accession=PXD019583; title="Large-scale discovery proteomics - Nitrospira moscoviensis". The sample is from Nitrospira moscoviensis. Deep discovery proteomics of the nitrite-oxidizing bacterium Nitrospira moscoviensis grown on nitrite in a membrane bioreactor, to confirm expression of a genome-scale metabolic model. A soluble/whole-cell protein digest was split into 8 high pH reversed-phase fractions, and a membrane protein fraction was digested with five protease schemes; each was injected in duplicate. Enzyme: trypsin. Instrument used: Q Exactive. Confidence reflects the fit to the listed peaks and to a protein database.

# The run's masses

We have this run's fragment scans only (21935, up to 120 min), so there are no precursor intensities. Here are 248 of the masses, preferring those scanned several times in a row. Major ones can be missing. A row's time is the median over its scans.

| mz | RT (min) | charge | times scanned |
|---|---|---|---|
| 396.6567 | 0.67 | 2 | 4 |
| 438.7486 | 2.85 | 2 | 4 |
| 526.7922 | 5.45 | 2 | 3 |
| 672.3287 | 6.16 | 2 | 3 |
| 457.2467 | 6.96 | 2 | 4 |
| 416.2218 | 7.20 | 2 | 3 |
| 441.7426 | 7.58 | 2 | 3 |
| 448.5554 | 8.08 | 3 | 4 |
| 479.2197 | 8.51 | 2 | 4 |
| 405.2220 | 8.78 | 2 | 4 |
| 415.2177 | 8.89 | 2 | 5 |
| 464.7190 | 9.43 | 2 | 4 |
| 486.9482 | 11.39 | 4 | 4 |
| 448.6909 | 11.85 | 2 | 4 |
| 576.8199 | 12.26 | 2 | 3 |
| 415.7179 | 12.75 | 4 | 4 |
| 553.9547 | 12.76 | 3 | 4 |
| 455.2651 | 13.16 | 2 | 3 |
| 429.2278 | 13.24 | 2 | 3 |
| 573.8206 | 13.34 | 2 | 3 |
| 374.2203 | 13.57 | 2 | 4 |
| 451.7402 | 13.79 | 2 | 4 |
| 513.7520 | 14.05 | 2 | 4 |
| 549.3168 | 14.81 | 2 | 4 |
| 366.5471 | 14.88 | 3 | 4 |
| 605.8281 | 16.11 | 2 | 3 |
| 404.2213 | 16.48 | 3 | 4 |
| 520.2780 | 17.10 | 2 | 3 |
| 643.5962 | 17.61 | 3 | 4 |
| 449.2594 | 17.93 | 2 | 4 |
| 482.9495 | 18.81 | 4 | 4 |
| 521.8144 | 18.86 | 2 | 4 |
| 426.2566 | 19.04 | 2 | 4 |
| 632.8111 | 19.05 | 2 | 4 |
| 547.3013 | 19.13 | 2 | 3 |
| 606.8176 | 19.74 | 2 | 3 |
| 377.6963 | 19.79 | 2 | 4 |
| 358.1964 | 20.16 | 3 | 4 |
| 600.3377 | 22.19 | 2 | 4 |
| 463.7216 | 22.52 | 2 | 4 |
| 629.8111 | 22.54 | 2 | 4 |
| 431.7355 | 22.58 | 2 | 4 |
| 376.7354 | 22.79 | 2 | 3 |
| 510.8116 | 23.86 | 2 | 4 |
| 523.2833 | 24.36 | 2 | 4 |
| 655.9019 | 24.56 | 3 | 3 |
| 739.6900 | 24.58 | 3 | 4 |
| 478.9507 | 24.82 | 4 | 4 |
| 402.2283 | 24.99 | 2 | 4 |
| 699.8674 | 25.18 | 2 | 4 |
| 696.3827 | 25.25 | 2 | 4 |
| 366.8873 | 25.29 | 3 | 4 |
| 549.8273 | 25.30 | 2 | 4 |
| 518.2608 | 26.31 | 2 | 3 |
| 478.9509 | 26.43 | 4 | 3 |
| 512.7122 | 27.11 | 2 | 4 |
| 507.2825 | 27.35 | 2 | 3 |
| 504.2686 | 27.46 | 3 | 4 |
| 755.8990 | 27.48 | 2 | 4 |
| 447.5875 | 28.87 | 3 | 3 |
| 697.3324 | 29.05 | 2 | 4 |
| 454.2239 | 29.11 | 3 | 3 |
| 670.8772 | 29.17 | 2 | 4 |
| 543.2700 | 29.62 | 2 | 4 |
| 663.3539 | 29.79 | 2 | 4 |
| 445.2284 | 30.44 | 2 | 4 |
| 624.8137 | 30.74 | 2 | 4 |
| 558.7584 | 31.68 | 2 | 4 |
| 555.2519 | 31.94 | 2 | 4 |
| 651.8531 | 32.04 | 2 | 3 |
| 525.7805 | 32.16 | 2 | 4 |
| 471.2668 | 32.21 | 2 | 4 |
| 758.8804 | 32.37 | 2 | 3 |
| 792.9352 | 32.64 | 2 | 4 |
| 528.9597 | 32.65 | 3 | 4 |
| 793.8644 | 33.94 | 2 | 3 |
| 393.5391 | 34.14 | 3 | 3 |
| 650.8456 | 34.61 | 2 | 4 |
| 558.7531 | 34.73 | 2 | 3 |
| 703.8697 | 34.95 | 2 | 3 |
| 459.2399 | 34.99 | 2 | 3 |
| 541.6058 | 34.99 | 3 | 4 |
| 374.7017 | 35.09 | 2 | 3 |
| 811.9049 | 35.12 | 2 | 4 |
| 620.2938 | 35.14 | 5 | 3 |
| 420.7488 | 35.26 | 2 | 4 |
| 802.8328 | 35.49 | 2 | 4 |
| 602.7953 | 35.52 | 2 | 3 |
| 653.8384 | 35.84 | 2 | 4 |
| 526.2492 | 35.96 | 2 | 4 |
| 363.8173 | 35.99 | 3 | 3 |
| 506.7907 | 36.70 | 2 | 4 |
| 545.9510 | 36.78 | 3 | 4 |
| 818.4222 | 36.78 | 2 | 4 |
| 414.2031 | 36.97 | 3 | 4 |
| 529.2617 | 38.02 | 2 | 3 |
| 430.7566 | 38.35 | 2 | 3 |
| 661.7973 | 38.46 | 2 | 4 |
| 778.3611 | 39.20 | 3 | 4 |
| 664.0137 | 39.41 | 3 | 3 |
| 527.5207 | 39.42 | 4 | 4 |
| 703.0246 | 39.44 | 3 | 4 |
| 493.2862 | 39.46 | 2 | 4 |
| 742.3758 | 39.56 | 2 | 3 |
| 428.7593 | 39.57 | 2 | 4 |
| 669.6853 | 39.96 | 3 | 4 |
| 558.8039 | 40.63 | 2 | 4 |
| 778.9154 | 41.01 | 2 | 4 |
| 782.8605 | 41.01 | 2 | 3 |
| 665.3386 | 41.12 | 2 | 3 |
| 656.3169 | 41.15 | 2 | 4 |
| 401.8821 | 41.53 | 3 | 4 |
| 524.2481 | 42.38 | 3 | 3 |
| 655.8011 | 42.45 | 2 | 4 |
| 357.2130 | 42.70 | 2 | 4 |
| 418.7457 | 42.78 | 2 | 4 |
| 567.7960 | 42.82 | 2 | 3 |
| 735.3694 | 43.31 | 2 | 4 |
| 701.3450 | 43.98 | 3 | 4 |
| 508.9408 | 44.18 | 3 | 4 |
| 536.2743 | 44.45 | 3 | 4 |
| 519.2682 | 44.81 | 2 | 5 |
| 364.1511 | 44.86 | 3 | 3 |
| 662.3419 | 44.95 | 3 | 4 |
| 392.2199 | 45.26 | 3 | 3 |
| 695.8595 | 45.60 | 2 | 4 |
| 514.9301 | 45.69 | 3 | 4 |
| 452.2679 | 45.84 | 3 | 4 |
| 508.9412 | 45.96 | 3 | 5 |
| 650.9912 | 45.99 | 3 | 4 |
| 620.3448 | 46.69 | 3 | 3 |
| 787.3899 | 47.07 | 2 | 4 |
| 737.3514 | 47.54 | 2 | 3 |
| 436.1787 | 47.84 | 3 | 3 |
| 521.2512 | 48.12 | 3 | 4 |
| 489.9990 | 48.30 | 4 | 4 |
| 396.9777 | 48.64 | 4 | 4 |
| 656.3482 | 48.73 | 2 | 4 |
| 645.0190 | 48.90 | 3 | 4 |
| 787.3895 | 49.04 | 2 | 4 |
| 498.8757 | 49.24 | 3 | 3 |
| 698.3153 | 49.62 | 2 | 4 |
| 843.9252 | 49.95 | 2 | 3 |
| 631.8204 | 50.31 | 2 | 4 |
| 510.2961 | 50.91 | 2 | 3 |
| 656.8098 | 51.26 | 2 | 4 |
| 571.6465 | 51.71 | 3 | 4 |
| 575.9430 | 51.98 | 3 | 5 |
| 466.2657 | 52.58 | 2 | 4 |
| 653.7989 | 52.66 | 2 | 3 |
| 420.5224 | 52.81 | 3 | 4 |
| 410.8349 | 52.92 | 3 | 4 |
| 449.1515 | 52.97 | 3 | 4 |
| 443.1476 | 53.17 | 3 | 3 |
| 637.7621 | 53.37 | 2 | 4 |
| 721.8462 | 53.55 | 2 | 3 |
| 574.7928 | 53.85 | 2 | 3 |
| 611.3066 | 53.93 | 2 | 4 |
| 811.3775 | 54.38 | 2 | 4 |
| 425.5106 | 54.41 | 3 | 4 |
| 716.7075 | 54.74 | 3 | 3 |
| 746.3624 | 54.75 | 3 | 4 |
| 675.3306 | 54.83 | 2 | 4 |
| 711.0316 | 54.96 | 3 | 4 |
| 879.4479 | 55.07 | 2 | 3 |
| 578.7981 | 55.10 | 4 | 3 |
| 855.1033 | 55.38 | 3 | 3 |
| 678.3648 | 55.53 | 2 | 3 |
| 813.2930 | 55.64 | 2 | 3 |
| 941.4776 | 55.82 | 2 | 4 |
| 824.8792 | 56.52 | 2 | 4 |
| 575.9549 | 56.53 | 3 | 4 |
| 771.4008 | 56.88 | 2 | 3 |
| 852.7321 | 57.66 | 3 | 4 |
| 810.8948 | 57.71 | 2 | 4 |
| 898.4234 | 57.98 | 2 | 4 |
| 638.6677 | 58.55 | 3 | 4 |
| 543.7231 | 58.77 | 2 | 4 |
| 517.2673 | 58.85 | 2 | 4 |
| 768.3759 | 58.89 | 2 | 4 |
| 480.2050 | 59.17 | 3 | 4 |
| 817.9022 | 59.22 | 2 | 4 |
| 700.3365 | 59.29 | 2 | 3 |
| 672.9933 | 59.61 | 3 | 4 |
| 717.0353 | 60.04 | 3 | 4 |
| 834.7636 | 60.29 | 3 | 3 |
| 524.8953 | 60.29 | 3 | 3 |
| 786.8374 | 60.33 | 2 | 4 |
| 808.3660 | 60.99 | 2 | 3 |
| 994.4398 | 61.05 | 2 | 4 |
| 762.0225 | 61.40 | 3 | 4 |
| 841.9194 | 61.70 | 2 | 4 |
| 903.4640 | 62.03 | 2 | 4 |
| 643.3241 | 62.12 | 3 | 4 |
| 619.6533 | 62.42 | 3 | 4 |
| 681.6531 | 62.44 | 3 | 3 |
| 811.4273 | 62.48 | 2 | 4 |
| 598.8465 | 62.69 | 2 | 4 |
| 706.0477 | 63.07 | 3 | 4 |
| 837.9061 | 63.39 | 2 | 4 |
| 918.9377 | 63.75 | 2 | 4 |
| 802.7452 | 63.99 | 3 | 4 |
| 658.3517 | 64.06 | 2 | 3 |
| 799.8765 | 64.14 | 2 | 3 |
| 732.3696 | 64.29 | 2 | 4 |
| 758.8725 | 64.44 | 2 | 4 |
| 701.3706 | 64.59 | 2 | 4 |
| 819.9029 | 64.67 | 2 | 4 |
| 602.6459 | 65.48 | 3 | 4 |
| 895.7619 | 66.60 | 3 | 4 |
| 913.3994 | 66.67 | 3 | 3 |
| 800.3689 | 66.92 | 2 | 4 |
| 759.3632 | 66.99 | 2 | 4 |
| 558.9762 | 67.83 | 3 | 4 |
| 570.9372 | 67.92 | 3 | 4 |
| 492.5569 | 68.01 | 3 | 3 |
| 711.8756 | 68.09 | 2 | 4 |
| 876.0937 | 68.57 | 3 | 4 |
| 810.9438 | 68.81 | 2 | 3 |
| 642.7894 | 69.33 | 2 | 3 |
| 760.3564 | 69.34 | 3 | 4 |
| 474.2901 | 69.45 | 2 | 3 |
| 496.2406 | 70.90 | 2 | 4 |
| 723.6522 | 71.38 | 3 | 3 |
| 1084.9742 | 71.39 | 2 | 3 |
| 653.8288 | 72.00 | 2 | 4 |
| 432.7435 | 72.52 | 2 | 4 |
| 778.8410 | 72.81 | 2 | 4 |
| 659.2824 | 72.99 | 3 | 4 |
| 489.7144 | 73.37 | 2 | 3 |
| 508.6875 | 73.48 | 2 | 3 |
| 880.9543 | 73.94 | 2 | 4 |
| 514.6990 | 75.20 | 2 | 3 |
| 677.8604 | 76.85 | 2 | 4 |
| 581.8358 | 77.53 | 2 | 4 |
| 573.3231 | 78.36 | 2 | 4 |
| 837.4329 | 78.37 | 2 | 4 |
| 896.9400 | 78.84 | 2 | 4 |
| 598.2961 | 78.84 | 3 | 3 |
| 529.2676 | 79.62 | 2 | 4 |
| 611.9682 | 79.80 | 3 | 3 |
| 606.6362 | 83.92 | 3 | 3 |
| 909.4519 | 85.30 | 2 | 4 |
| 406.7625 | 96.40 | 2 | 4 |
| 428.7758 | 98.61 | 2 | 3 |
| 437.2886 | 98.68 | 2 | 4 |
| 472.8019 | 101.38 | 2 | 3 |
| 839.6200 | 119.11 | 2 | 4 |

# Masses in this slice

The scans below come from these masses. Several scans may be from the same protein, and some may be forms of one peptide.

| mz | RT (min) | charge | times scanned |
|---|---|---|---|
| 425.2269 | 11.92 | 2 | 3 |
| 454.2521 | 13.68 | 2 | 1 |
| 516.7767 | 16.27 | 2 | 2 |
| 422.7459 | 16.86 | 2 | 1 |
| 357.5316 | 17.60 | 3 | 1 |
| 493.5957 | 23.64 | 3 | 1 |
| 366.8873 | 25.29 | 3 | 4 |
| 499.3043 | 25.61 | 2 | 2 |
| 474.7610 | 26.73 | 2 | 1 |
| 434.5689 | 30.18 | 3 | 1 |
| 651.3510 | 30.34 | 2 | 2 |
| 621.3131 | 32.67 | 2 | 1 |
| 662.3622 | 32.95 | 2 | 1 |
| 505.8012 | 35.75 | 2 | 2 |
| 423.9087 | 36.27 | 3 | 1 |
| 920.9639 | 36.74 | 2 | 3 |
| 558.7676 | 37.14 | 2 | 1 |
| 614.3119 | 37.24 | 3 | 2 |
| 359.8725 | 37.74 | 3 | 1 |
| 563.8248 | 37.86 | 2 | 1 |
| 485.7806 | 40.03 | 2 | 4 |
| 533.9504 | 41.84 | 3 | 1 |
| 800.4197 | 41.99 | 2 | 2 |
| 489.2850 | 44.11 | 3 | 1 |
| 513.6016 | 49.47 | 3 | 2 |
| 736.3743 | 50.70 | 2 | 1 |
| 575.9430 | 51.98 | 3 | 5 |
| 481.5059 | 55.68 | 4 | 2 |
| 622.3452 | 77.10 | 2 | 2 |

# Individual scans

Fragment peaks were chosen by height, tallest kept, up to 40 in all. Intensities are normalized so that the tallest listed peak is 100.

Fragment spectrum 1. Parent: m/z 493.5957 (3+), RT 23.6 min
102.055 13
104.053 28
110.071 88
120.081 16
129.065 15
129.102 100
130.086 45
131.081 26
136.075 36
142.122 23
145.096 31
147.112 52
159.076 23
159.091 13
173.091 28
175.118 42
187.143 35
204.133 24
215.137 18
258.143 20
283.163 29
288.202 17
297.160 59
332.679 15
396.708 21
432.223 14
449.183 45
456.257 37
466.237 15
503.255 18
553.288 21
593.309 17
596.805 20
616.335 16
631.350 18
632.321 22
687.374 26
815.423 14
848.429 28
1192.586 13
Best candidate: RLGEHAQALEQAR
Confidence in the match: 99%
Peak identities: {"y1": 175.118, "y4": 503.255, "y5": 616.335, "y6": 687.374, "y7": 815.423, "b4": 456.257, "b5": 593.309, "b5++": 297.160, "b6++": 332.679, "b7++": 396.708, "b8++": 432.223, "b10++": 553.288, "immonium E": 102.055, "immonium H": 110.071}

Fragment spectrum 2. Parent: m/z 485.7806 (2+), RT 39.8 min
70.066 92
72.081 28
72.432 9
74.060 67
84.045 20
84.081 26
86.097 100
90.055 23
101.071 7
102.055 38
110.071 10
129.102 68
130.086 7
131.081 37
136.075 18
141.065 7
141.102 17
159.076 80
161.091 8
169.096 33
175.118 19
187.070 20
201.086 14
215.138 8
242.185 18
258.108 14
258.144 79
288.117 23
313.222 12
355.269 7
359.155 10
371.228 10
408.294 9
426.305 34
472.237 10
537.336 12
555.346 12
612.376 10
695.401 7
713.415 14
Best candidate: TGEALKIPAA
Confidence in the match: 99%
Peak identities: {"y1": 90.055, "y2": 161.091, "y3": 258.144, "y4": 371.228, "b2": 159.076, "b3": 288.117, "b4": 359.155, "b5": 472.237, "b7": 713.415, "b2-H2O": 141.065, "b7-H2O": 695.401, "a1": 74.060, "a2": 131.081, "internal-PA-CO": 141.102, "internal-PA": 169.096, "internal-GE": 187.070, "internal-EA": 201.086, "internal-LK": 242.185, "internal-GEA": 258.108, "internal-ALK": 313.222, "internal-LKI": 355.269, "internal-ALKI": 426.305, "immonium P": 70.066, "immonium E-H2O": 84.045, "immonium K-NH3": 84.081, "immonium L/I": 86.097, "immonium E": 102.055}

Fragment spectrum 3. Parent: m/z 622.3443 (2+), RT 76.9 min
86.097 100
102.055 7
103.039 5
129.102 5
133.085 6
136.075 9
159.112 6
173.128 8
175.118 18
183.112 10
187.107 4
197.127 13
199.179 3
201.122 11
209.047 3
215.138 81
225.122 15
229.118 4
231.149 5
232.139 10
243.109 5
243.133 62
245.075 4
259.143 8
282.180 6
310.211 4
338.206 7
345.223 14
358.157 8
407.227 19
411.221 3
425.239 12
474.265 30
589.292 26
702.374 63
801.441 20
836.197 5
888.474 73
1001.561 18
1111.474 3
Best candidate: ELISVIDEIGR
Confidence in the match: 99%
Peak identities: {"y1": 175.118, "y2": 232.139, "y3": 345.223, "y4": 474.265, "y5": 589.292, "y6": 702.374, "y7": 801.441, "y8": 888.474, "y9": 1001.561, "b2": 243.133, "b2-H2O": 225.122, "b3-H2O": 338.206, "b4-H2O": 425.239, "a1": 102.055, "a2": 215.138, "internal-SV-CO": 159.112, "internal-IS-CO": 173.128, "internal-IS-H2O": 183.112, "internal-SV": 187.107, "internal-IS": 201.122, "internal-ID": 229.118, "internal-DE": 245.075, "internal-IDE": 358.157, "immonium L/I": 86.097}

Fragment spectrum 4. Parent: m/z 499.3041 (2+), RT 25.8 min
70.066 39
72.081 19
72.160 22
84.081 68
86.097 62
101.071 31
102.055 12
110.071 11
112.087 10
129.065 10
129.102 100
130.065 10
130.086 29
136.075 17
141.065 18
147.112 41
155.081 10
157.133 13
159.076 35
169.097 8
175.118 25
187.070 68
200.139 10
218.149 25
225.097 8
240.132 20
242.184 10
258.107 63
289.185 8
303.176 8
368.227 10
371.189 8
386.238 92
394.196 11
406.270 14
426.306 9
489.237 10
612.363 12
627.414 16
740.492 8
Best candidate: GEALKIPAAK
Confidence in the match: 99%
Peak identities: {"y1": 147.112, "y2": 218.149, "y3": 289.185, "y4": 386.238, "y6": 627.414, "y7": 740.492, "y8++": 406.270, "b2": 187.070, "b3": 258.107, "b4": 371.189, "b6": 612.363, "y1-H2O": 129.102, "y1-NH3": 130.086, "y2-H2O": 200.139, "y4-H2O": 368.227, "a2": 159.076, "internal-PA": 169.097, "internal-PAA": 240.132, "internal-LK": 242.184, "internal-ALKI": 426.306, "immonium P": 70.066, "immonium K-NH3": 84.081, "immonium L/I": 86.097, "immonium E": 102.055}

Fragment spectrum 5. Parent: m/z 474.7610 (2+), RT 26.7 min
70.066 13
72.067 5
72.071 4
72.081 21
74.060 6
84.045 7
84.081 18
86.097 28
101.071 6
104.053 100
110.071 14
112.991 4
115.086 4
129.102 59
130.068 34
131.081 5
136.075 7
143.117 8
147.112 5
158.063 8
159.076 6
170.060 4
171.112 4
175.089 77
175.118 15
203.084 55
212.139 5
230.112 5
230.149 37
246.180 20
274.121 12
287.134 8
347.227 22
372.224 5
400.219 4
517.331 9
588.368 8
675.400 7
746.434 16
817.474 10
Best candidate: MAASAGITKV
Confidence in the match: 99%
Peak identities: {"y2": 246.180, "y3": 347.227, "y5": 517.331, "y6": 588.368, "y7": 675.400, "y8": 746.434, "y9": 817.474, "b2": 203.084, "b3": 274.121, "a2": 175.089, "internal-AS-CO": 131.081, "internal-GI-CO": 143.117, "internal-AS": 159.076, "internal-GI": 171.112, "internal-TK-H2O": 212.139, "internal-AAS": 230.112, "internal-TK": 230.149, "internal-ASAG": 287.134, "immonium V": 72.081, "immonium T": 74.060, "immonium K-NH3": 84.081, "immonium L/I": 86.097, "immonium M": 104.053}

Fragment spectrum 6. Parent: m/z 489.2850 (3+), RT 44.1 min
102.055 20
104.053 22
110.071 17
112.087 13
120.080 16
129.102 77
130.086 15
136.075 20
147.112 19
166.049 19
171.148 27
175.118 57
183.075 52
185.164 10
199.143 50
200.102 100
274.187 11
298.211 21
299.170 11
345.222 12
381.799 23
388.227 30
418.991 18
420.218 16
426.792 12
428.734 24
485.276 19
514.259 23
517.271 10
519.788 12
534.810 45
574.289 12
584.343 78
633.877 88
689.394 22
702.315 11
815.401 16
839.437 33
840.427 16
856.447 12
Best candidate: AQVVVIPERELGR
Confidence in the match: 99%
Peak identities: {"y1": 175.118, "y3": 345.222, "y7++": 428.734, "y8++": 485.276, "y9++": 534.810, "y10++": 584.343, "y11++": 633.877, "b2": 200.102, "b3": 299.170, "y7-NH3": 839.437, "y7-NH3++": 420.218, "y12-NH3++": 689.394, "b2-NH3": 183.075, "internal-VV-CO": 171.148, "internal-VV": 199.143, "internal-VVV": 298.211, "immonium E": 102.055, "immonium R-NH3": 112.087}
Probably co-isolated: VREEMGIKLPDNGENVR/4 at m/z 489.75, with y2 274.187, y3 388.227, b4 514.259, y4 517.271, y5 574.289, b7 815.401

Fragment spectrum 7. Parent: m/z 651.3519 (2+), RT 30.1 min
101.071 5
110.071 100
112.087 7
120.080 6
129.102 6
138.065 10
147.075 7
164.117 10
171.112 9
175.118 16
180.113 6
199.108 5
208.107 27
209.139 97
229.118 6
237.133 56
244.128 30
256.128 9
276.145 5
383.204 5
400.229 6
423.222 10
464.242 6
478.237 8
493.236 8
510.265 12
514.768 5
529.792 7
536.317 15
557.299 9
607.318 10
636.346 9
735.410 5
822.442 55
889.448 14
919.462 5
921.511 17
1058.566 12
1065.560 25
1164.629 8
Best candidate: HVSVGRPPLDPQ
Confidence in the match: 99%
Peak identities: {"y1": 147.075, "y2": 244.128, "y7": 822.442, "y10": 1065.560, "y11": 1164.629, "b2": 237.133, "b10": 1058.566, "b10++": 529.792, "a2": 209.139, "internal-LD": 229.118, "internal-SVGR": 400.229, "internal-PPLD": 423.222, "immonium Q": 101.071, "immonium H": 110.071, "immonium R-NH3": 112.087}

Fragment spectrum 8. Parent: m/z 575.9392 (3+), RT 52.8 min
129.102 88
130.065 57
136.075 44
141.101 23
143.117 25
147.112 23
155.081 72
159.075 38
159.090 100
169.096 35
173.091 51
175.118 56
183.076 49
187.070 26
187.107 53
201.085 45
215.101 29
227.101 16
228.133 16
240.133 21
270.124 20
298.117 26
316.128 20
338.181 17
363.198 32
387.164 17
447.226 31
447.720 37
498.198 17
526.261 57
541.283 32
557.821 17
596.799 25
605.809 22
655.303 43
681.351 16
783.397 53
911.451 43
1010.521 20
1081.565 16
Best candidate: EAEWEAVQKEYSTR
Confidence in the match: 99%
Peak identities: {"y1": 175.118, "y3": 363.198, "y4": 526.261, "y5": 655.303, "y6": 783.397, "y7": 911.451, "y8": 1010.521, "y9": 1081.565, "y9++": 541.283, "y10++": 605.809, "b2": 201.085, "y7-H2O++": 447.226, "y7-NH3++": 447.720, "y10-H2O++": 596.799, "b2-H2O": 183.076, "b4-H2O": 498.198, "a2": 173.091, "internal-VQ": 228.133, "internal-EW-H2O": 298.117, "internal-EW": 316.128, "internal-AEW": 387.164, "immonium Y": 136.075, "immonium W": 159.090}

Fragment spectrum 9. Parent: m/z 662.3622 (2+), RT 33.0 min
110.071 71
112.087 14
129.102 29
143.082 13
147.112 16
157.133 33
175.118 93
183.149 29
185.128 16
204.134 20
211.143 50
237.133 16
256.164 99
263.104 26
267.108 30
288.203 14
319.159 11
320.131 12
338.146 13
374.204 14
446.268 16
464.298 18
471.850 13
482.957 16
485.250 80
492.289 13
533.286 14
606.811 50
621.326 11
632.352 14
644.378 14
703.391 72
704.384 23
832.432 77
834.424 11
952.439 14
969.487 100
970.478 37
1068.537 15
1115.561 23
Best candidate: AALVHEAVVMQR
Confidence in the match: 99%
Peak identities: {"y1": 175.118, "y4": 533.286, "y5": 632.352, "y6": 703.391, "y7": 832.432, "y8": 969.487, "y8++": 485.250, "b2": 143.082, "b3": 256.164, "b5": 492.289, "a5": 464.298, "internal-AL-CO": 157.133, "internal-AL": 185.128, "internal-VH": 237.133, "internal-HE": 267.108, "internal-HEA": 338.146, "immonium H": 110.071, "immonium R-NH3": 112.087}

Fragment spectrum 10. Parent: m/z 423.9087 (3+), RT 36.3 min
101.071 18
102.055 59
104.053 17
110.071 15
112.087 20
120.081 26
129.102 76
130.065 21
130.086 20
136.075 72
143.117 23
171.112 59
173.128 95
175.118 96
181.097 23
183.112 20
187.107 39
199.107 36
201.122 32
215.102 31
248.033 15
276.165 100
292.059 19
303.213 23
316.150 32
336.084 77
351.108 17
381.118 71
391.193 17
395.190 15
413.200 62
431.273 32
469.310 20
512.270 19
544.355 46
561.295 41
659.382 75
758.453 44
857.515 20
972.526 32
Best candidate: PTVDVVDLQKR
Confidence in the match: 99%
Peak identities: {"y1": 175.118, "y2": 303.213, "y3": 431.273, "y4": 544.355, "y5": 659.382, "y6": 758.453, "y7": 857.515, "b2": 199.107, "b4": 413.200, "b5": 512.270, "b2-H2O": 181.097, "b4-H2O": 395.190, "a2": 171.112, "internal-TVD": 316.150, "immonium Q": 101.071, "immonium R-NH3": 112.087}

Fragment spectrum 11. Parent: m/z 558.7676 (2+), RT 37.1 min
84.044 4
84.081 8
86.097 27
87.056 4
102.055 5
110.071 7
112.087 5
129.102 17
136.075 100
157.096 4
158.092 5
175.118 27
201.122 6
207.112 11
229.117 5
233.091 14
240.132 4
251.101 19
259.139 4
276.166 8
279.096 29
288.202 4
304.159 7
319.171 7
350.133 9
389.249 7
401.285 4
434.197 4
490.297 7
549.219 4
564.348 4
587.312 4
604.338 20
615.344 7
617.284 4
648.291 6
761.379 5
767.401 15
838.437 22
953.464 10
Best candidate: YDAYNTLTR
Confidence in the match: 99%
Peak identities: {"y1": 175.118, "y2": 276.166, "y3": 389.249, "y4": 490.297, "y5": 604.338, "y6": 767.401, "y7": 838.437, "y8": 953.464, "b2": 279.096, "b3": 350.133, "y1-NH3": 158.092, "y2-NH3": 259.139, "y5-NH3": 587.312, "a2": 251.101, "immonium L/I": 86.097, "immonium N": 87.056, "immonium R-NH3": 112.087, "immonium Y": 136.075}

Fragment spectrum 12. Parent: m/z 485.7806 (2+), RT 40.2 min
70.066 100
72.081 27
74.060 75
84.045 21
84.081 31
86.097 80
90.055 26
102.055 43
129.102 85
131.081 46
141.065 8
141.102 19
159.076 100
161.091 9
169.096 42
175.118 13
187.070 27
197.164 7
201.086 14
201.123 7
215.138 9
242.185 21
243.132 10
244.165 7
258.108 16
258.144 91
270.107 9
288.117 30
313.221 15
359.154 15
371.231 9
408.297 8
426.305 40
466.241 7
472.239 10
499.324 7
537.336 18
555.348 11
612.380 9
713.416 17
Same precursor as scan 2 and at about the same time. Shared peaks include scan 2's b3, b4, b5, b7, y1, y2, y3 and y4.
Best candidate: TGEALKIPAA
Confidence in the match: 99%
Peak identities: {"y1": 90.055, "y2": 161.091, "y3": 258.144, "y4": 371.231, "y5": 499.324, "b2": 159.076, "b3": 288.117, "b4": 359.154, "b5": 472.239, "b7": 713.416, "b2-H2O": 141.065, "b3-H2O": 270.107, "a1": 74.060, "a2": 131.081, "internal-PA-CO": 141.102, "internal-PA": 169.096, "internal-GE": 187.070, "internal-EA": 201.086, "internal-LK": 242.185, "internal-GEA": 258.108, "internal-ALK": 313.221, "internal-ALKI": 426.305, "immonium P": 70.066, "immonium E-H2O": 84.045, "immonium K-NH3": 84.081, "immonium L/I": 86.097, "immonium E": 102.055}

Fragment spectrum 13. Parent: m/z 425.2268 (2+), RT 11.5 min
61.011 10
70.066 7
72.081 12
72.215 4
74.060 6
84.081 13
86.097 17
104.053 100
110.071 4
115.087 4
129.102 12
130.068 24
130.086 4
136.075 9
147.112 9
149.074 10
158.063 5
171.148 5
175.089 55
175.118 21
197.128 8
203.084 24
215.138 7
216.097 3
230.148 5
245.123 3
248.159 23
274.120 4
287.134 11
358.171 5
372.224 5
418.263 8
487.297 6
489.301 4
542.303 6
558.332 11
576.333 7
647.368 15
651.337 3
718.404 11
Relative to scan 5, this peptide measures about 99.07 Da lighter. Shared peaks include scan 5's b2 and b3. Shifted by that mass: scan 5's y2 to 147.112 (y1 here), y3 to 248.159 (y2 here), y5 to 418.263 (y4 here), y6 to 489.301 (y5 here), y7 to 576.333 (y6 here).
Best candidate: MAASAGITK
Confidence in the match: 99%
Peak identities: {"y1": 147.112, "y2": 248.159, "y4": 418.263, "y5": 489.301, "y6": 576.333, "y7": 647.368, "y8": 718.404, "b2": 203.084, "b3": 274.120, "y1-H2O": 129.102, "y1-NH3": 130.086, "y2-H2O": 230.148, "a2": 175.089, "internal-IT-H2O": 197.128, "internal-IT": 215.138, "internal-SAG": 216.097, "internal-ASAG": 287.134, "immonium T": 74.060, "immonium K-NH3": 84.081, "immonium L/I": 86.097, "immonium M": 104.053}

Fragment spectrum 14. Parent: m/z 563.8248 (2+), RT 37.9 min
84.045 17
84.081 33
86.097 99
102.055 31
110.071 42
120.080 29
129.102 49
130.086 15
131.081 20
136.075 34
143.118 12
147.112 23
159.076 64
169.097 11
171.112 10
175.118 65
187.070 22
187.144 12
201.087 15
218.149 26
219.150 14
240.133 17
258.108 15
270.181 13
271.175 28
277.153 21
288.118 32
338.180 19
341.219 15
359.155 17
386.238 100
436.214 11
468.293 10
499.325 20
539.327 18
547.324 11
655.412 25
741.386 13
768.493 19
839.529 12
Against scan 4, the neutral mass is about 129.04 Da heavier. Recurring here: scan 4's y1, y2 and y4.
Best candidate: TGEALK(fo)IPAAK
Confidence in the match: 90%
Peak identities: {"y1": 147.112, "y2": 218.149, "y4": 386.238, "y5": 499.325, "y6": 655.412, "y7": 768.493, "y8": 839.529, "b2": 159.076, "b3": 288.118, "b4": 359.155, "y1-H2O": 129.102, "y1-NH3": 130.086, "y3-H2O": 271.175, "a2": 131.081, "internal-PA": 169.097, "internal-GE": 187.070, "internal-EA": 201.087, "internal-PAA": 240.133, "internal-GEA": 258.108, "internal-LK(fo)": 270.181, "internal-ALK(fo)": 341.219, "immonium E-H2O": 84.045, "immonium K-NH3": 84.081, "immonium L/I": 86.097, "immonium E": 102.055}

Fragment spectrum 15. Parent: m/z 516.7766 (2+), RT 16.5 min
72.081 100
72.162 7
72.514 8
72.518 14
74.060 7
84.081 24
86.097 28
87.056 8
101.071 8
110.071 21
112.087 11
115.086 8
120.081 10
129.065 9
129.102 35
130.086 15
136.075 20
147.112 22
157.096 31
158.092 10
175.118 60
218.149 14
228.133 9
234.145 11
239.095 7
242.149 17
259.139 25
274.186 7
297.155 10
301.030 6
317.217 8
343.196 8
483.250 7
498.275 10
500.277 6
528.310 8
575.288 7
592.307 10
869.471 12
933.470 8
Best candidate: VGANVQM(ox)VAK
Confidence in the match: 99%
Peak identities: {"y1": 147.112, "y2": 218.149, "y3": 317.217, "y5": 592.307, "y9": 933.470, "b2": 157.096, "b3": 228.133, "y1-NH3": 130.086, "y5-CH4SO": 528.310, "y5-NH3": 575.288, "a2": 129.102, "internal-GA": 129.065, "immonium V": 72.081, "immonium K-NH3": 84.081, "immonium N": 87.056, "immonium Q": 101.071}

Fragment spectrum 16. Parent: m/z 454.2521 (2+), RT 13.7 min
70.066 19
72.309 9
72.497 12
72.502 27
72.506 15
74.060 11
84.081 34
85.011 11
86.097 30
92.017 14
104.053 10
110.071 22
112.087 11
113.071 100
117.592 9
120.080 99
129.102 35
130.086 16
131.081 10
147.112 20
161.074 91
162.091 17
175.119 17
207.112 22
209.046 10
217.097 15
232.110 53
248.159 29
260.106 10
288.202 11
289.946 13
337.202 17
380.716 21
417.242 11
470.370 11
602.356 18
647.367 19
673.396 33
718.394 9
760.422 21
Best candidate: FSAGKELR
Confidence in the match: 99%
Peak identities: {"y1": 175.119, "y2": 288.202, "y3": 417.242, "y5": 602.356, "y6": 673.396, "y6++": 337.202, "y7": 760.422, "y7++": 380.716, "b2-H2O": 217.097, "a2": 207.112, "immonium K-NH3": 84.081, "immonium L/I": 86.097, "immonium R-NH3": 112.087, "immonium F": 120.080}

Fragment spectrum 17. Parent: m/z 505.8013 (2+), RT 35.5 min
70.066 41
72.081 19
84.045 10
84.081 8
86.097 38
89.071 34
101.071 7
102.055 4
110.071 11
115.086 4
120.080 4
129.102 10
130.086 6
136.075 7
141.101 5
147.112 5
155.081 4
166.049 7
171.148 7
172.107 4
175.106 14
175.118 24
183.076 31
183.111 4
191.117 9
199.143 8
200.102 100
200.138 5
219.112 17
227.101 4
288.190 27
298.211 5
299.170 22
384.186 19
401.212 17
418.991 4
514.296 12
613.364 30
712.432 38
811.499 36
Compared with scan 6, this peptide measures about 455.25 Da lighter. Shared peaks include that scan's b2, b3 and y1.
Best candidate: AQVVVIPER
Confidence in the match: 99%
Peak identities: {"y1": 175.118, "y3": 401.212, "y4": 514.296, "y5": 613.364, "y6": 712.432, "y7": 811.499, "b2": 200.102, "b3": 299.170, "y3-NH3": 384.186, "b2-NH3": 183.076, "a2": 172.107, "internal-VV-CO": 171.148, "internal-VV": 199.143, "internal-PE": 227.101, "internal-VVV": 298.211, "immonium P": 70.066, "immonium V": 72.081, "immonium E-H2O": 84.045, "immonium L/I": 86.097, "immonium Q": 101.071, "immonium E": 102.055}

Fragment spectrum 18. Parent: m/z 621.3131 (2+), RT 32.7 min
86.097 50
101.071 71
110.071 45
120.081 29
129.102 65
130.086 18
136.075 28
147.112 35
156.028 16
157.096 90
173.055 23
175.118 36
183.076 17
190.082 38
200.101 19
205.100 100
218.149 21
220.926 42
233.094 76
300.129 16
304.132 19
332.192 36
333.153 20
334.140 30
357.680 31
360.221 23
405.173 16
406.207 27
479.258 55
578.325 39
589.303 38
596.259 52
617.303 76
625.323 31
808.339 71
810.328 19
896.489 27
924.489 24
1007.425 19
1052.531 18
Best candidate: YREPAPPLQNG
Confidence in the match: 85%
Other contenders: another sequence or form (15%)
Peak identities: {"y2": 190.082, "y6": 625.323, "b5": 617.303, "b6++": 357.680, "b7++": 406.207, "b8": 924.489, "y2-NH3": 173.055, "y3-H2O": 300.129, "a5": 589.303, "immonium L/I": 86.097, "immonium Q": 101.071, "immonium Y": 136.075}

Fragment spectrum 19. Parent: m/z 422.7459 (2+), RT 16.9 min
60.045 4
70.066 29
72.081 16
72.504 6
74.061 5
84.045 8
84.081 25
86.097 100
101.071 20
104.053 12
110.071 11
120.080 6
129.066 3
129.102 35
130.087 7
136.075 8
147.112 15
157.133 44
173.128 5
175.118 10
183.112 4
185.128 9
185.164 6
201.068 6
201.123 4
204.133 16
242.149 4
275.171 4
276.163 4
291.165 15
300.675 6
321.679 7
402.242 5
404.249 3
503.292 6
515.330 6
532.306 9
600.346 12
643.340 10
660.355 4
Best candidate: ALQGALSGK
Confidence in the match: 99%
Peak identities: {"y1": 147.112, "y2": 204.133, "y3": 291.165, "y4": 404.249, "y6": 532.306, "b2": 185.128, "y1-H2O": 129.102, "y1-NH3": 130.087, "y7-NH3": 643.340, "y7-H2O++": 321.679, "a2": 157.133, "internal-GA": 129.066, "internal-LS-CO": 173.128, "internal-LS-H2O": 183.112, "internal-LS": 201.123, "internal-LQ": 242.149, "immonium S": 60.045, "immonium Q-NH3": 84.045, "immonium K-NH3": 84.081, "immonium L/I": 86.097, "immonium Q": 101.071}

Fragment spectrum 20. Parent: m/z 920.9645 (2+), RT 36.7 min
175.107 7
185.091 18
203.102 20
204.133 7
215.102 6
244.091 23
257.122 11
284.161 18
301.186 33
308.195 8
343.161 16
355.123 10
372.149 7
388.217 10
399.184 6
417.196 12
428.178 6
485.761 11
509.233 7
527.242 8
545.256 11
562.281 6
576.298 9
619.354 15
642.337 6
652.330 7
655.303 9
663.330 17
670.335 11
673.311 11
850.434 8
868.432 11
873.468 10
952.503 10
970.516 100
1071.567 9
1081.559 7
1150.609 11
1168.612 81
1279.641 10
Best candidate: TTVDQQPTPPLSSTSPGK
Confidence in the match: 99%
Peak identities: {"y2": 204.133, "y3": 301.186, "y4": 388.217, "y6": 576.298, "y7": 663.330, "y9": 873.468, "y10": 970.516, "y10++": 485.761, "y11": 1071.567, "y12": 1168.612, "b2": 203.102, "b4": 417.196, "b5": 545.256, "b6": 673.311, "y10-H2O": 952.503, "y12-H2O": 1150.609, "y13-NH3": 1279.641, "b2-H2O": 185.091, "b3-H2O": 284.161, "b4-H2O": 399.184, "b5-H2O": 527.242, "b6-H2O": 655.303, "a2": 175.107, "internal-VD": 215.102, "internal-DQ": 244.091, "internal-QQ": 257.122, "internal-PPL": 308.195, "internal-VDQ": 343.161, "internal-DQQ": 372.149}

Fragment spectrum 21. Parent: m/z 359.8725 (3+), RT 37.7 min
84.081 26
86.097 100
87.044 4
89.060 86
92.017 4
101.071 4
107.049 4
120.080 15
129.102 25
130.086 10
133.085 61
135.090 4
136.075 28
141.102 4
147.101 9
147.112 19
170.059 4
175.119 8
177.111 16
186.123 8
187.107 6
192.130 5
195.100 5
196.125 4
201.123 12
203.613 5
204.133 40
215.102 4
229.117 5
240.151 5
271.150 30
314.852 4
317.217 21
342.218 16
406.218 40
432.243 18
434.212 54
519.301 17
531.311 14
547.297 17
Best candidate: RNYLVDLGK
Confidence in the match: 99%
Peak identities: {"y1": 147.112, "y2": 204.133, "y3": 317.217, "y4": 432.243, "y5": 531.311, "b2": 271.150, "b3": 434.212, "b4": 547.297, "y1-H2O": 129.102, "y1-NH3": 130.086, "y2-H2O": 186.123, "y2-NH3": 187.107, "a3": 406.218, "a4": 519.301, "internal-DL-CO": 201.123, "internal-VD": 215.102, "internal-DL": 229.117, "immonium K-NH3": 84.081, "immonium L/I": 86.097, "immonium Y": 136.075}

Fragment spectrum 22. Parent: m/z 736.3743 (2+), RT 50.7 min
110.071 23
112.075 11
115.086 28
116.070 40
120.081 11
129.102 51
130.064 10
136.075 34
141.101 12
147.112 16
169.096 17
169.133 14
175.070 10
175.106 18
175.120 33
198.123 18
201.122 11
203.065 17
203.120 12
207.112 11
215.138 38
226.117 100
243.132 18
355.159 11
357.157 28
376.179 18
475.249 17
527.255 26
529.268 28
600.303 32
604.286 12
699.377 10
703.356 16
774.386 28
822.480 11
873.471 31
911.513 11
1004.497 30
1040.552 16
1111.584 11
Best candidate: IEPQMVAVEVNDK
Confidence in the match: 99%
Peak identities: {"y1": 147.112, "y3": 376.179, "y4": 475.249, "y5": 604.286, "y6": 703.356, "y7": 774.386, "y8": 873.471, "y9": 1004.497, "b2": 243.132, "y1-H2O": 129.102, "a2": 215.138, "internal-EPQ": 355.159, "internal-PQM": 357.157}

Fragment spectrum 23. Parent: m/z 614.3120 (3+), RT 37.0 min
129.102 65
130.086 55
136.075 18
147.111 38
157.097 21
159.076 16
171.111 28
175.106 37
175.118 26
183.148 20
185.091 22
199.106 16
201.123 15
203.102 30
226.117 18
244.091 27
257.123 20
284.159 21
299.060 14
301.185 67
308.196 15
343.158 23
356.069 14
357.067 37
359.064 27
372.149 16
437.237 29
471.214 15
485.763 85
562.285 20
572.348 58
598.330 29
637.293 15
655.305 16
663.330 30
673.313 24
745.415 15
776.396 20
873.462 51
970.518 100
The same neutral mass as scan 20, in a different charge state and at about the same time. Recurring here: scan 20's b2, b6, y3, y7, y9, y10 and y10++.
Best candidate: TTVDQQPTPPLSSTSPGK
Confidence in the match: 90%
Peak identities: {"y1": 147.111, "y3": 301.185, "y7": 663.330, "y9": 873.462, "y9++": 437.237, "y10": 970.518, "y10++": 485.763, "b2": 203.102, "b6": 673.313, "y1-H2O": 129.102, "y1-NH3": 130.086, "b2-H2O": 185.091, "b3-H2O": 284.159, "b6-H2O": 655.305, "a2": 175.106, "internal-PT-CO": 171.111, "internal-PT": 199.106, "internal-TV": 201.123, "internal-QP": 226.117, "internal-DQ": 244.091, "internal-QQ": 257.123, "internal-PPL": 308.196, "internal-VDQ": 343.158, "internal-DQQ": 372.149}

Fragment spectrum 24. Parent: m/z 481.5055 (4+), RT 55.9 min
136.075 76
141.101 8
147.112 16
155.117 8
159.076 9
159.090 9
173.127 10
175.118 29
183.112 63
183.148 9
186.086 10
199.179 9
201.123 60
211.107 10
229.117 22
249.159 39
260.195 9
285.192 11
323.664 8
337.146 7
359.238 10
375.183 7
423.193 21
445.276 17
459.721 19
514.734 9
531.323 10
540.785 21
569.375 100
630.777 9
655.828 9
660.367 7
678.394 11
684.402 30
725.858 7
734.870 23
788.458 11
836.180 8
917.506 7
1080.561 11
Best candidate: IDIISATEYEKEKVER
Confidence in the match: 99%
Peak identities: {"y1": 175.118, "y4": 531.323, "y5": 660.367, "y6": 788.458, "y7": 917.506, "y8": 1080.561, "y8++": 540.785, "y10++": 655.828, "y12++": 734.870, "b2": 229.117, "y12-H2O++": 725.858, "b2-H2O": 211.107, "a2": 201.123, "immonium Y": 136.075}

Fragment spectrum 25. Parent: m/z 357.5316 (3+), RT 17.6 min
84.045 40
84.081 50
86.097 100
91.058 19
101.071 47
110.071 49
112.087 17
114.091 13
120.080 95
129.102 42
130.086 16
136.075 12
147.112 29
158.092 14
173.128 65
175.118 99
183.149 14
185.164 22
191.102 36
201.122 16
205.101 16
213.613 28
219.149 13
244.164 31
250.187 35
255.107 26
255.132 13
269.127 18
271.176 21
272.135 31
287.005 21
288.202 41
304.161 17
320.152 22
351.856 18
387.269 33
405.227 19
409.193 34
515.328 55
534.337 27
Best candidate: DRHQFVIR
Confidence in the match: 99%
Peak identities: {"y1": 175.118, "y2": 288.202, "y3": 387.269, "y4": 534.337, "b2": 272.135, "b3": 409.193, "b3++": 205.101, "b4++": 269.127, "y1-NH3": 158.092, "y2-NH3": 271.176, "b2-NH3": 255.107, "precursor-NH3+++": 351.856, "immonium Q-NH3": 84.045, "immonium L/I": 86.097, "immonium Q": 101.071, "immonium H": 110.071, "immonium R-NH3": 112.087, "immonium F": 120.080}

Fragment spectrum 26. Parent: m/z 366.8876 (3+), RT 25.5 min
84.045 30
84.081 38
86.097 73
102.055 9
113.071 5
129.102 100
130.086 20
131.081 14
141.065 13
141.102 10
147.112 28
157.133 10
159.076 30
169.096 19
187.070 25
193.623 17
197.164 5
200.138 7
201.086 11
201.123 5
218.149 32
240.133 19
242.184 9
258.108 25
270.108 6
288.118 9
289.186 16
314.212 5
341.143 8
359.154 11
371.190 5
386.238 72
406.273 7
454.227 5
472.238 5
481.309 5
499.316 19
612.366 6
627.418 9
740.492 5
Against scan 14, this peptide measures about 27.99 Da lighter. The peaks in common include scan 14's b2, b3, b4, y1, y2 and y4. Moved by the same mass: that scan's y6 to 627.418, y7 to 740.492.
Best candidate: TGEALKIPAAK
Confidence in the match: 99%
Peak identities: {"y1": 147.112, "y2": 218.149, "y3": 289.186, "y4": 386.238, "y4++": 193.623, "y6": 627.418, "y6++": 314.212, "y7": 740.492, "y8++": 406.273, "b2": 159.076, "b3": 288.118, "b4": 359.154, "b5": 472.238, "y1-H2O": 129.102, "y1-NH3": 130.086, "y2-H2O": 200.138, "y2-NH3": 201.123, "b2-H2O": 141.065, "b3-H2O": 270.108, "b4-H2O": 341.143, "b5-H2O": 454.227, "a2": 131.081, "internal-PA-CO": 141.102, "internal-PA": 169.096, "internal-GE": 187.070, "internal-EA": 201.086, "internal-PAA": 240.133, "internal-LK": 242.184, "internal-GEA": 258.108, "internal-GEAL": 371.190, "immonium E-H2O": 84.045, "immonium K-NH3": 84.081, "immonium L/I": 86.097, "immonium E": 102.055}

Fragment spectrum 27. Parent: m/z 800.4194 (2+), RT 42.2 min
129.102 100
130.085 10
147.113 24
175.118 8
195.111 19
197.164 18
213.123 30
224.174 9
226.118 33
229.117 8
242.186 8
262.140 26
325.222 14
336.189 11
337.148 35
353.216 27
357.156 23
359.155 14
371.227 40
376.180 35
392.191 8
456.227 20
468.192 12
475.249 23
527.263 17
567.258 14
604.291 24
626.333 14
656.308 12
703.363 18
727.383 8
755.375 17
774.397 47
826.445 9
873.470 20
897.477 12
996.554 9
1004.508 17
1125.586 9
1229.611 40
Relative to scan 22, this peptide measures about 128.09 Da heavier. Shared peaks include scan 22's y1, y3, y4, y5, y6, y7, y8 and y9. Moved by the same mass: that scan's b2 to 371.227 (b3 here).
Best candidate: KIEPQMVAVEVNDK
Confidence in the match: 99%
Peak identities: {"y1": 147.113, "y2": 262.140, "y3": 376.180, "y4": 475.249, "y5": 604.291, "y6": 703.363, "y7": 774.397, "y8": 873.470, "y9": 1004.508, "y11": 1229.611, "b2": 242.186, "b3": 371.227, "b6": 727.383, "b7": 826.445, "b8": 897.477, "b9": 996.554, "b10": 1125.586, "y1-H2O": 129.102, "y1-NH3": 130.085, "y3-NH3": 359.155, "b2-H2O": 224.174, "b3-H2O": 353.216, "internal-PQ": 226.118, "internal-VE": 229.117, "internal-PQM": 357.156, "internal-PQMV": 456.227, "internal-PQMVA": 527.263, "internal-PQMVAV": 626.333}

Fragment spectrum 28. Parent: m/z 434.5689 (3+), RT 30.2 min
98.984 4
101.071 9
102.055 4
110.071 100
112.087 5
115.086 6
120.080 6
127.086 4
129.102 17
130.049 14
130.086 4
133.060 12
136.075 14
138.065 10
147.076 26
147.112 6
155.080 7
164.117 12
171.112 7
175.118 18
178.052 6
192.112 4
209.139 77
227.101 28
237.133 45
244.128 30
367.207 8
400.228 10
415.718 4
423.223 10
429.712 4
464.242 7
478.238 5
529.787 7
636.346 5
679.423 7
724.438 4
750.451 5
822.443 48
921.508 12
The same neutral mass as scan 7, at another charge and at about the same time. The peaks in common include that scan's b2, b10++, y1, y2 and y7.
Best candidate: HVSVGRPPLDPQ
Confidence in the match: 99%
Peak identities: {"y1": 147.076, "y2": 244.128, "y7": 822.443, "b2": 237.133, "b7++": 367.207, "b10++": 529.787, "y1-NH3": 130.049, "y2-NH3": 227.101, "a2": 209.139, "internal-SVGR": 400.228, "internal-PPLD": 423.223, "immonium Q": 101.071, "immonium H": 110.071, "immonium R-NH3": 112.087}

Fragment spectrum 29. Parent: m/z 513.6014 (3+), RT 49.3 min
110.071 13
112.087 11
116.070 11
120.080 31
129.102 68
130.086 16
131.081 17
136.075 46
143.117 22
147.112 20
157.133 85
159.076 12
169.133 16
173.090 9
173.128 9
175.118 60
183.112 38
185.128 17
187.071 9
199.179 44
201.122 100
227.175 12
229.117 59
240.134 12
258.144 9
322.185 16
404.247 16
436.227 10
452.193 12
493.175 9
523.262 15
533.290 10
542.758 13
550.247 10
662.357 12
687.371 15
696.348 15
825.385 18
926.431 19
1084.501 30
Compared with scan 24, this peptide measures about 384.21 Da lighter. Recurring here: that scan's b2. Shifted by that mass, divided by the ion's charge: that scan's y4 to 147.112 (y1 here), y6 to 404.247 (y3 here), y7 to 533.290 (y4 here), y8 to 696.348 (y5 here), y12++ to 542.758 (y9++ here).
Best candidate: IDIISATEYEKEK
Confidence in the match: 99%
Peak identities: {"y1": 147.112, "y3": 404.247, "y4": 533.290, "y5": 696.348, "y6": 825.385, "y7": 926.431, "y9": 1084.501, "y9++": 542.758, "b2": 229.117, "y1-H2O": 129.102, "y1-NH3": 130.086, "y2-H2O": 258.144, "a2": 201.122, "internal-EYEK": 550.247, "immonium Y": 136.075}

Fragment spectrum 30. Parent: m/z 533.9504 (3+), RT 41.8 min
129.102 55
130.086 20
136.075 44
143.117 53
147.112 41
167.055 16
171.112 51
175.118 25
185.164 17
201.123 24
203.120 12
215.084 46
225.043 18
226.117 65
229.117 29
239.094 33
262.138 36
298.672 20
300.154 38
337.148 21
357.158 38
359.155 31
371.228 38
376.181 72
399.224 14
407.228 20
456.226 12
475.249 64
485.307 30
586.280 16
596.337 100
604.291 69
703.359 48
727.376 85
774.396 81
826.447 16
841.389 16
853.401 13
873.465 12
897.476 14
The same neutral mass as scan 27, at another charge and at about the same time. Shared peaks include that scan's y1, y2, y3, y4, y5, y6, y7 and y8.
Best candidate: KIEPQMVAVEVNDK
Confidence in the match: 99%
Peak identities: {"y1": 147.112, "y2": 262.138, "y3": 376.181, "y4": 475.249, "y5": 604.291, "y6": 703.359, "y7": 774.396, "y8": 873.465, "b3": 371.228, "b5": 596.337, "b5++": 298.672, "b6": 727.376, "b7": 826.447, "b8": 897.476, "y1-H2O": 129.102, "y1-NH3": 130.086, "y3-NH3": 359.155, "y5-H2O": 586.280, "internal-VA-CO": 143.117, "internal-VA": 171.112, "internal-VE-CO": 201.123, "internal-PQ": 226.117, "internal-VE": 229.117, "internal-AVE": 300.154, "internal-PQM": 357.158, "internal-VAVE": 399.224, "internal-PQMV": 456.226}

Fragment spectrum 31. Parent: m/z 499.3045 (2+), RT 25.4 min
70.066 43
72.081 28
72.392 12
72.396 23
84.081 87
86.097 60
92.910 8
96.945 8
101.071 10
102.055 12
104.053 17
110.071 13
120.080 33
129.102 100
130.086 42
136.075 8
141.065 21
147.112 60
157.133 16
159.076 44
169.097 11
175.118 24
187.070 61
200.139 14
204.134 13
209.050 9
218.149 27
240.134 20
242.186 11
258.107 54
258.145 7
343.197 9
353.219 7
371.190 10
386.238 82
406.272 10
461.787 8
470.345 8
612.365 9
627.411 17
The same precursor as scan 4 and at about the same time. Recurring here: that scan's b3, b4, b6, y1, y2, y4, y6 and y8++.
Best candidate: GEALKIPAAK
Confidence in the match: 99%
Peak identities: {"y1": 147.112, "y2": 218.149, "y4": 386.238, "y6": 627.411, "y8++": 406.272, "b2": 187.070, "b3": 258.107, "b4": 371.190, "b6": 612.365, "y1-H2O": 129.102, "y1-NH3": 130.086, "y2-H2O": 200.139, "y9-H2O++": 461.787, "a2": 159.076, "a4": 343.197, "internal-PA": 169.097, "internal-PAA": 240.134, "internal-LK": 242.186, "internal-IPAA": 353.219, "immonium P": 70.066, "immonium K-NH3": 84.081, "immonium L/I": 86.097, "immonium E": 102.055}

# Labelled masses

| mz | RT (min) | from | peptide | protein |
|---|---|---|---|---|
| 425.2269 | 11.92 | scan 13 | MAASAGITK | hupB |
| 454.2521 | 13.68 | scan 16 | FSAGKELR | hupB |
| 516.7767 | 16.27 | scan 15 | VGANVQM(ox)VAK | udg |
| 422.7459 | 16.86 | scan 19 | ALQGALSGK | rplD |
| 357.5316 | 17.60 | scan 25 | DRHQFVIR | DUF6754 domain-containing protein (A0A0K2GFG0) |
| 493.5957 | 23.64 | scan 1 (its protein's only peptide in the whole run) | RLGEHAQALEQAR | YkgJ family cysteine cluster protein (A0A0K2GJI4) (rests on one peptide) |
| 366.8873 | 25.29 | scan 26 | TGEALKIPAAK | hupB |
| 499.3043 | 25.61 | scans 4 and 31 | GEALKIPAAK | hupB |
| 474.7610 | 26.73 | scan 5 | MAASAGITKV | hupB |
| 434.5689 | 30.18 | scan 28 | HVSVGRPPLDPQ | udg |
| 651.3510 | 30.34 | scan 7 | HVSVGRPPLDPQ | udg |
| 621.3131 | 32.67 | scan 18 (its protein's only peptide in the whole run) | YREPAPPLQNG | Putative acetyltransferase (A0A0K2GAI3) (rests on one peptide) |
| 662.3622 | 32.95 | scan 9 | AALVHEAVVMQR | rplD |
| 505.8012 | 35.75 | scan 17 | AQVVVIPER | rplD |
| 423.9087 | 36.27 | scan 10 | PTVDVVDLQKR | rplD |
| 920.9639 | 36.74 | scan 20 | TTVDQQPTPPLSSTSPGK | histidine kinase (A0A0K2GAB1) |
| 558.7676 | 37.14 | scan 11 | YDAYNTLTR | histidine kinase (A0A0K2GAB1) |
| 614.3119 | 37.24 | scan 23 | TTVDQQPTPPLSSTSPGK | histidine kinase (A0A0K2GAB1) |
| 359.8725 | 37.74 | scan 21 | RNYLVDLGK | nusA |
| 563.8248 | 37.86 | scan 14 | TGEALK(fo)IPAAK | hupB |
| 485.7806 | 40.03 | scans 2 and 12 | TGEALKIPAA | hupB |
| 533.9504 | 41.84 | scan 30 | KIEPQMVAVEVNDK | Putative Thiamine biosynthesis protein ThiS (A0A0K2GCX3) |
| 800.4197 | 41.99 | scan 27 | KIEPQMVAVEVNDK | Putative Thiamine biosynthesis protein ThiS (A0A0K2GCX3) |
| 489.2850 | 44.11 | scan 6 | AQVVVIPERELGR | rplD |
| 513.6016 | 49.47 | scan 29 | IDIISATEYEKEK | nusA |
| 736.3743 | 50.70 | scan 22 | IEPQMVAVEVNDK | Putative Thiamine biosynthesis protein ThiS (A0A0K2GCX3) |
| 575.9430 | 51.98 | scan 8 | EAEWEAVQKEYSTR | nusA |
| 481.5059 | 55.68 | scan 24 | IDIISATEYEKEKVER | nusA |
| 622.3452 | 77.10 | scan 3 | ELISVIDEIGR | nusA |

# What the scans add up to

- Scans 2, 4, 5, 12, 13, 14, 16, 26 and 31: 6 peptides of HU, DNA-binding transcriptional regulator, beta subunit (hupB, A0A0K2G735). These scans cover residues 10-19, 65-75 and 79-86 of its 90 residues.
- Scans 3, 8, 21, 24 and 29: 5 peptides of Transcription termination/antitermination protein NusA (nusA, A0A0K2GIS2). These scans cover residues 4-14, 120-133, 148-156 and 335-350 of its 389 residues.
- Scans 6, 9, 10, 17 and 19: 5 peptides of Large ribosomal subunit protein uL4 (rplD, A0A0K2G9L7). These scans cover residues 2-12, 30-41, 109-117 and 189-201 of its 207 residues.
- Scans 7, 15 and 28: 2 peptides of UDP-glucose 6-dehydrogenase (udg, A0A0K2GIT0). These scans cover residues 231-240 and 427-438 of its 438 residues.
- Scans 11, 20 and 23: 2 peptides of histidine kinase (NITMOv2_1387, A0A0K2GAB1). These scans cover residues 300-308 and 710-727 of its 747 residues.
- Scans 22, 27 and 30: 2 peptides of Putative Thiamine biosynthesis protein ThiS (NITMOv2_2396, A0A0K2GCX3). These scans cover residues 25-38 of its 66 residues.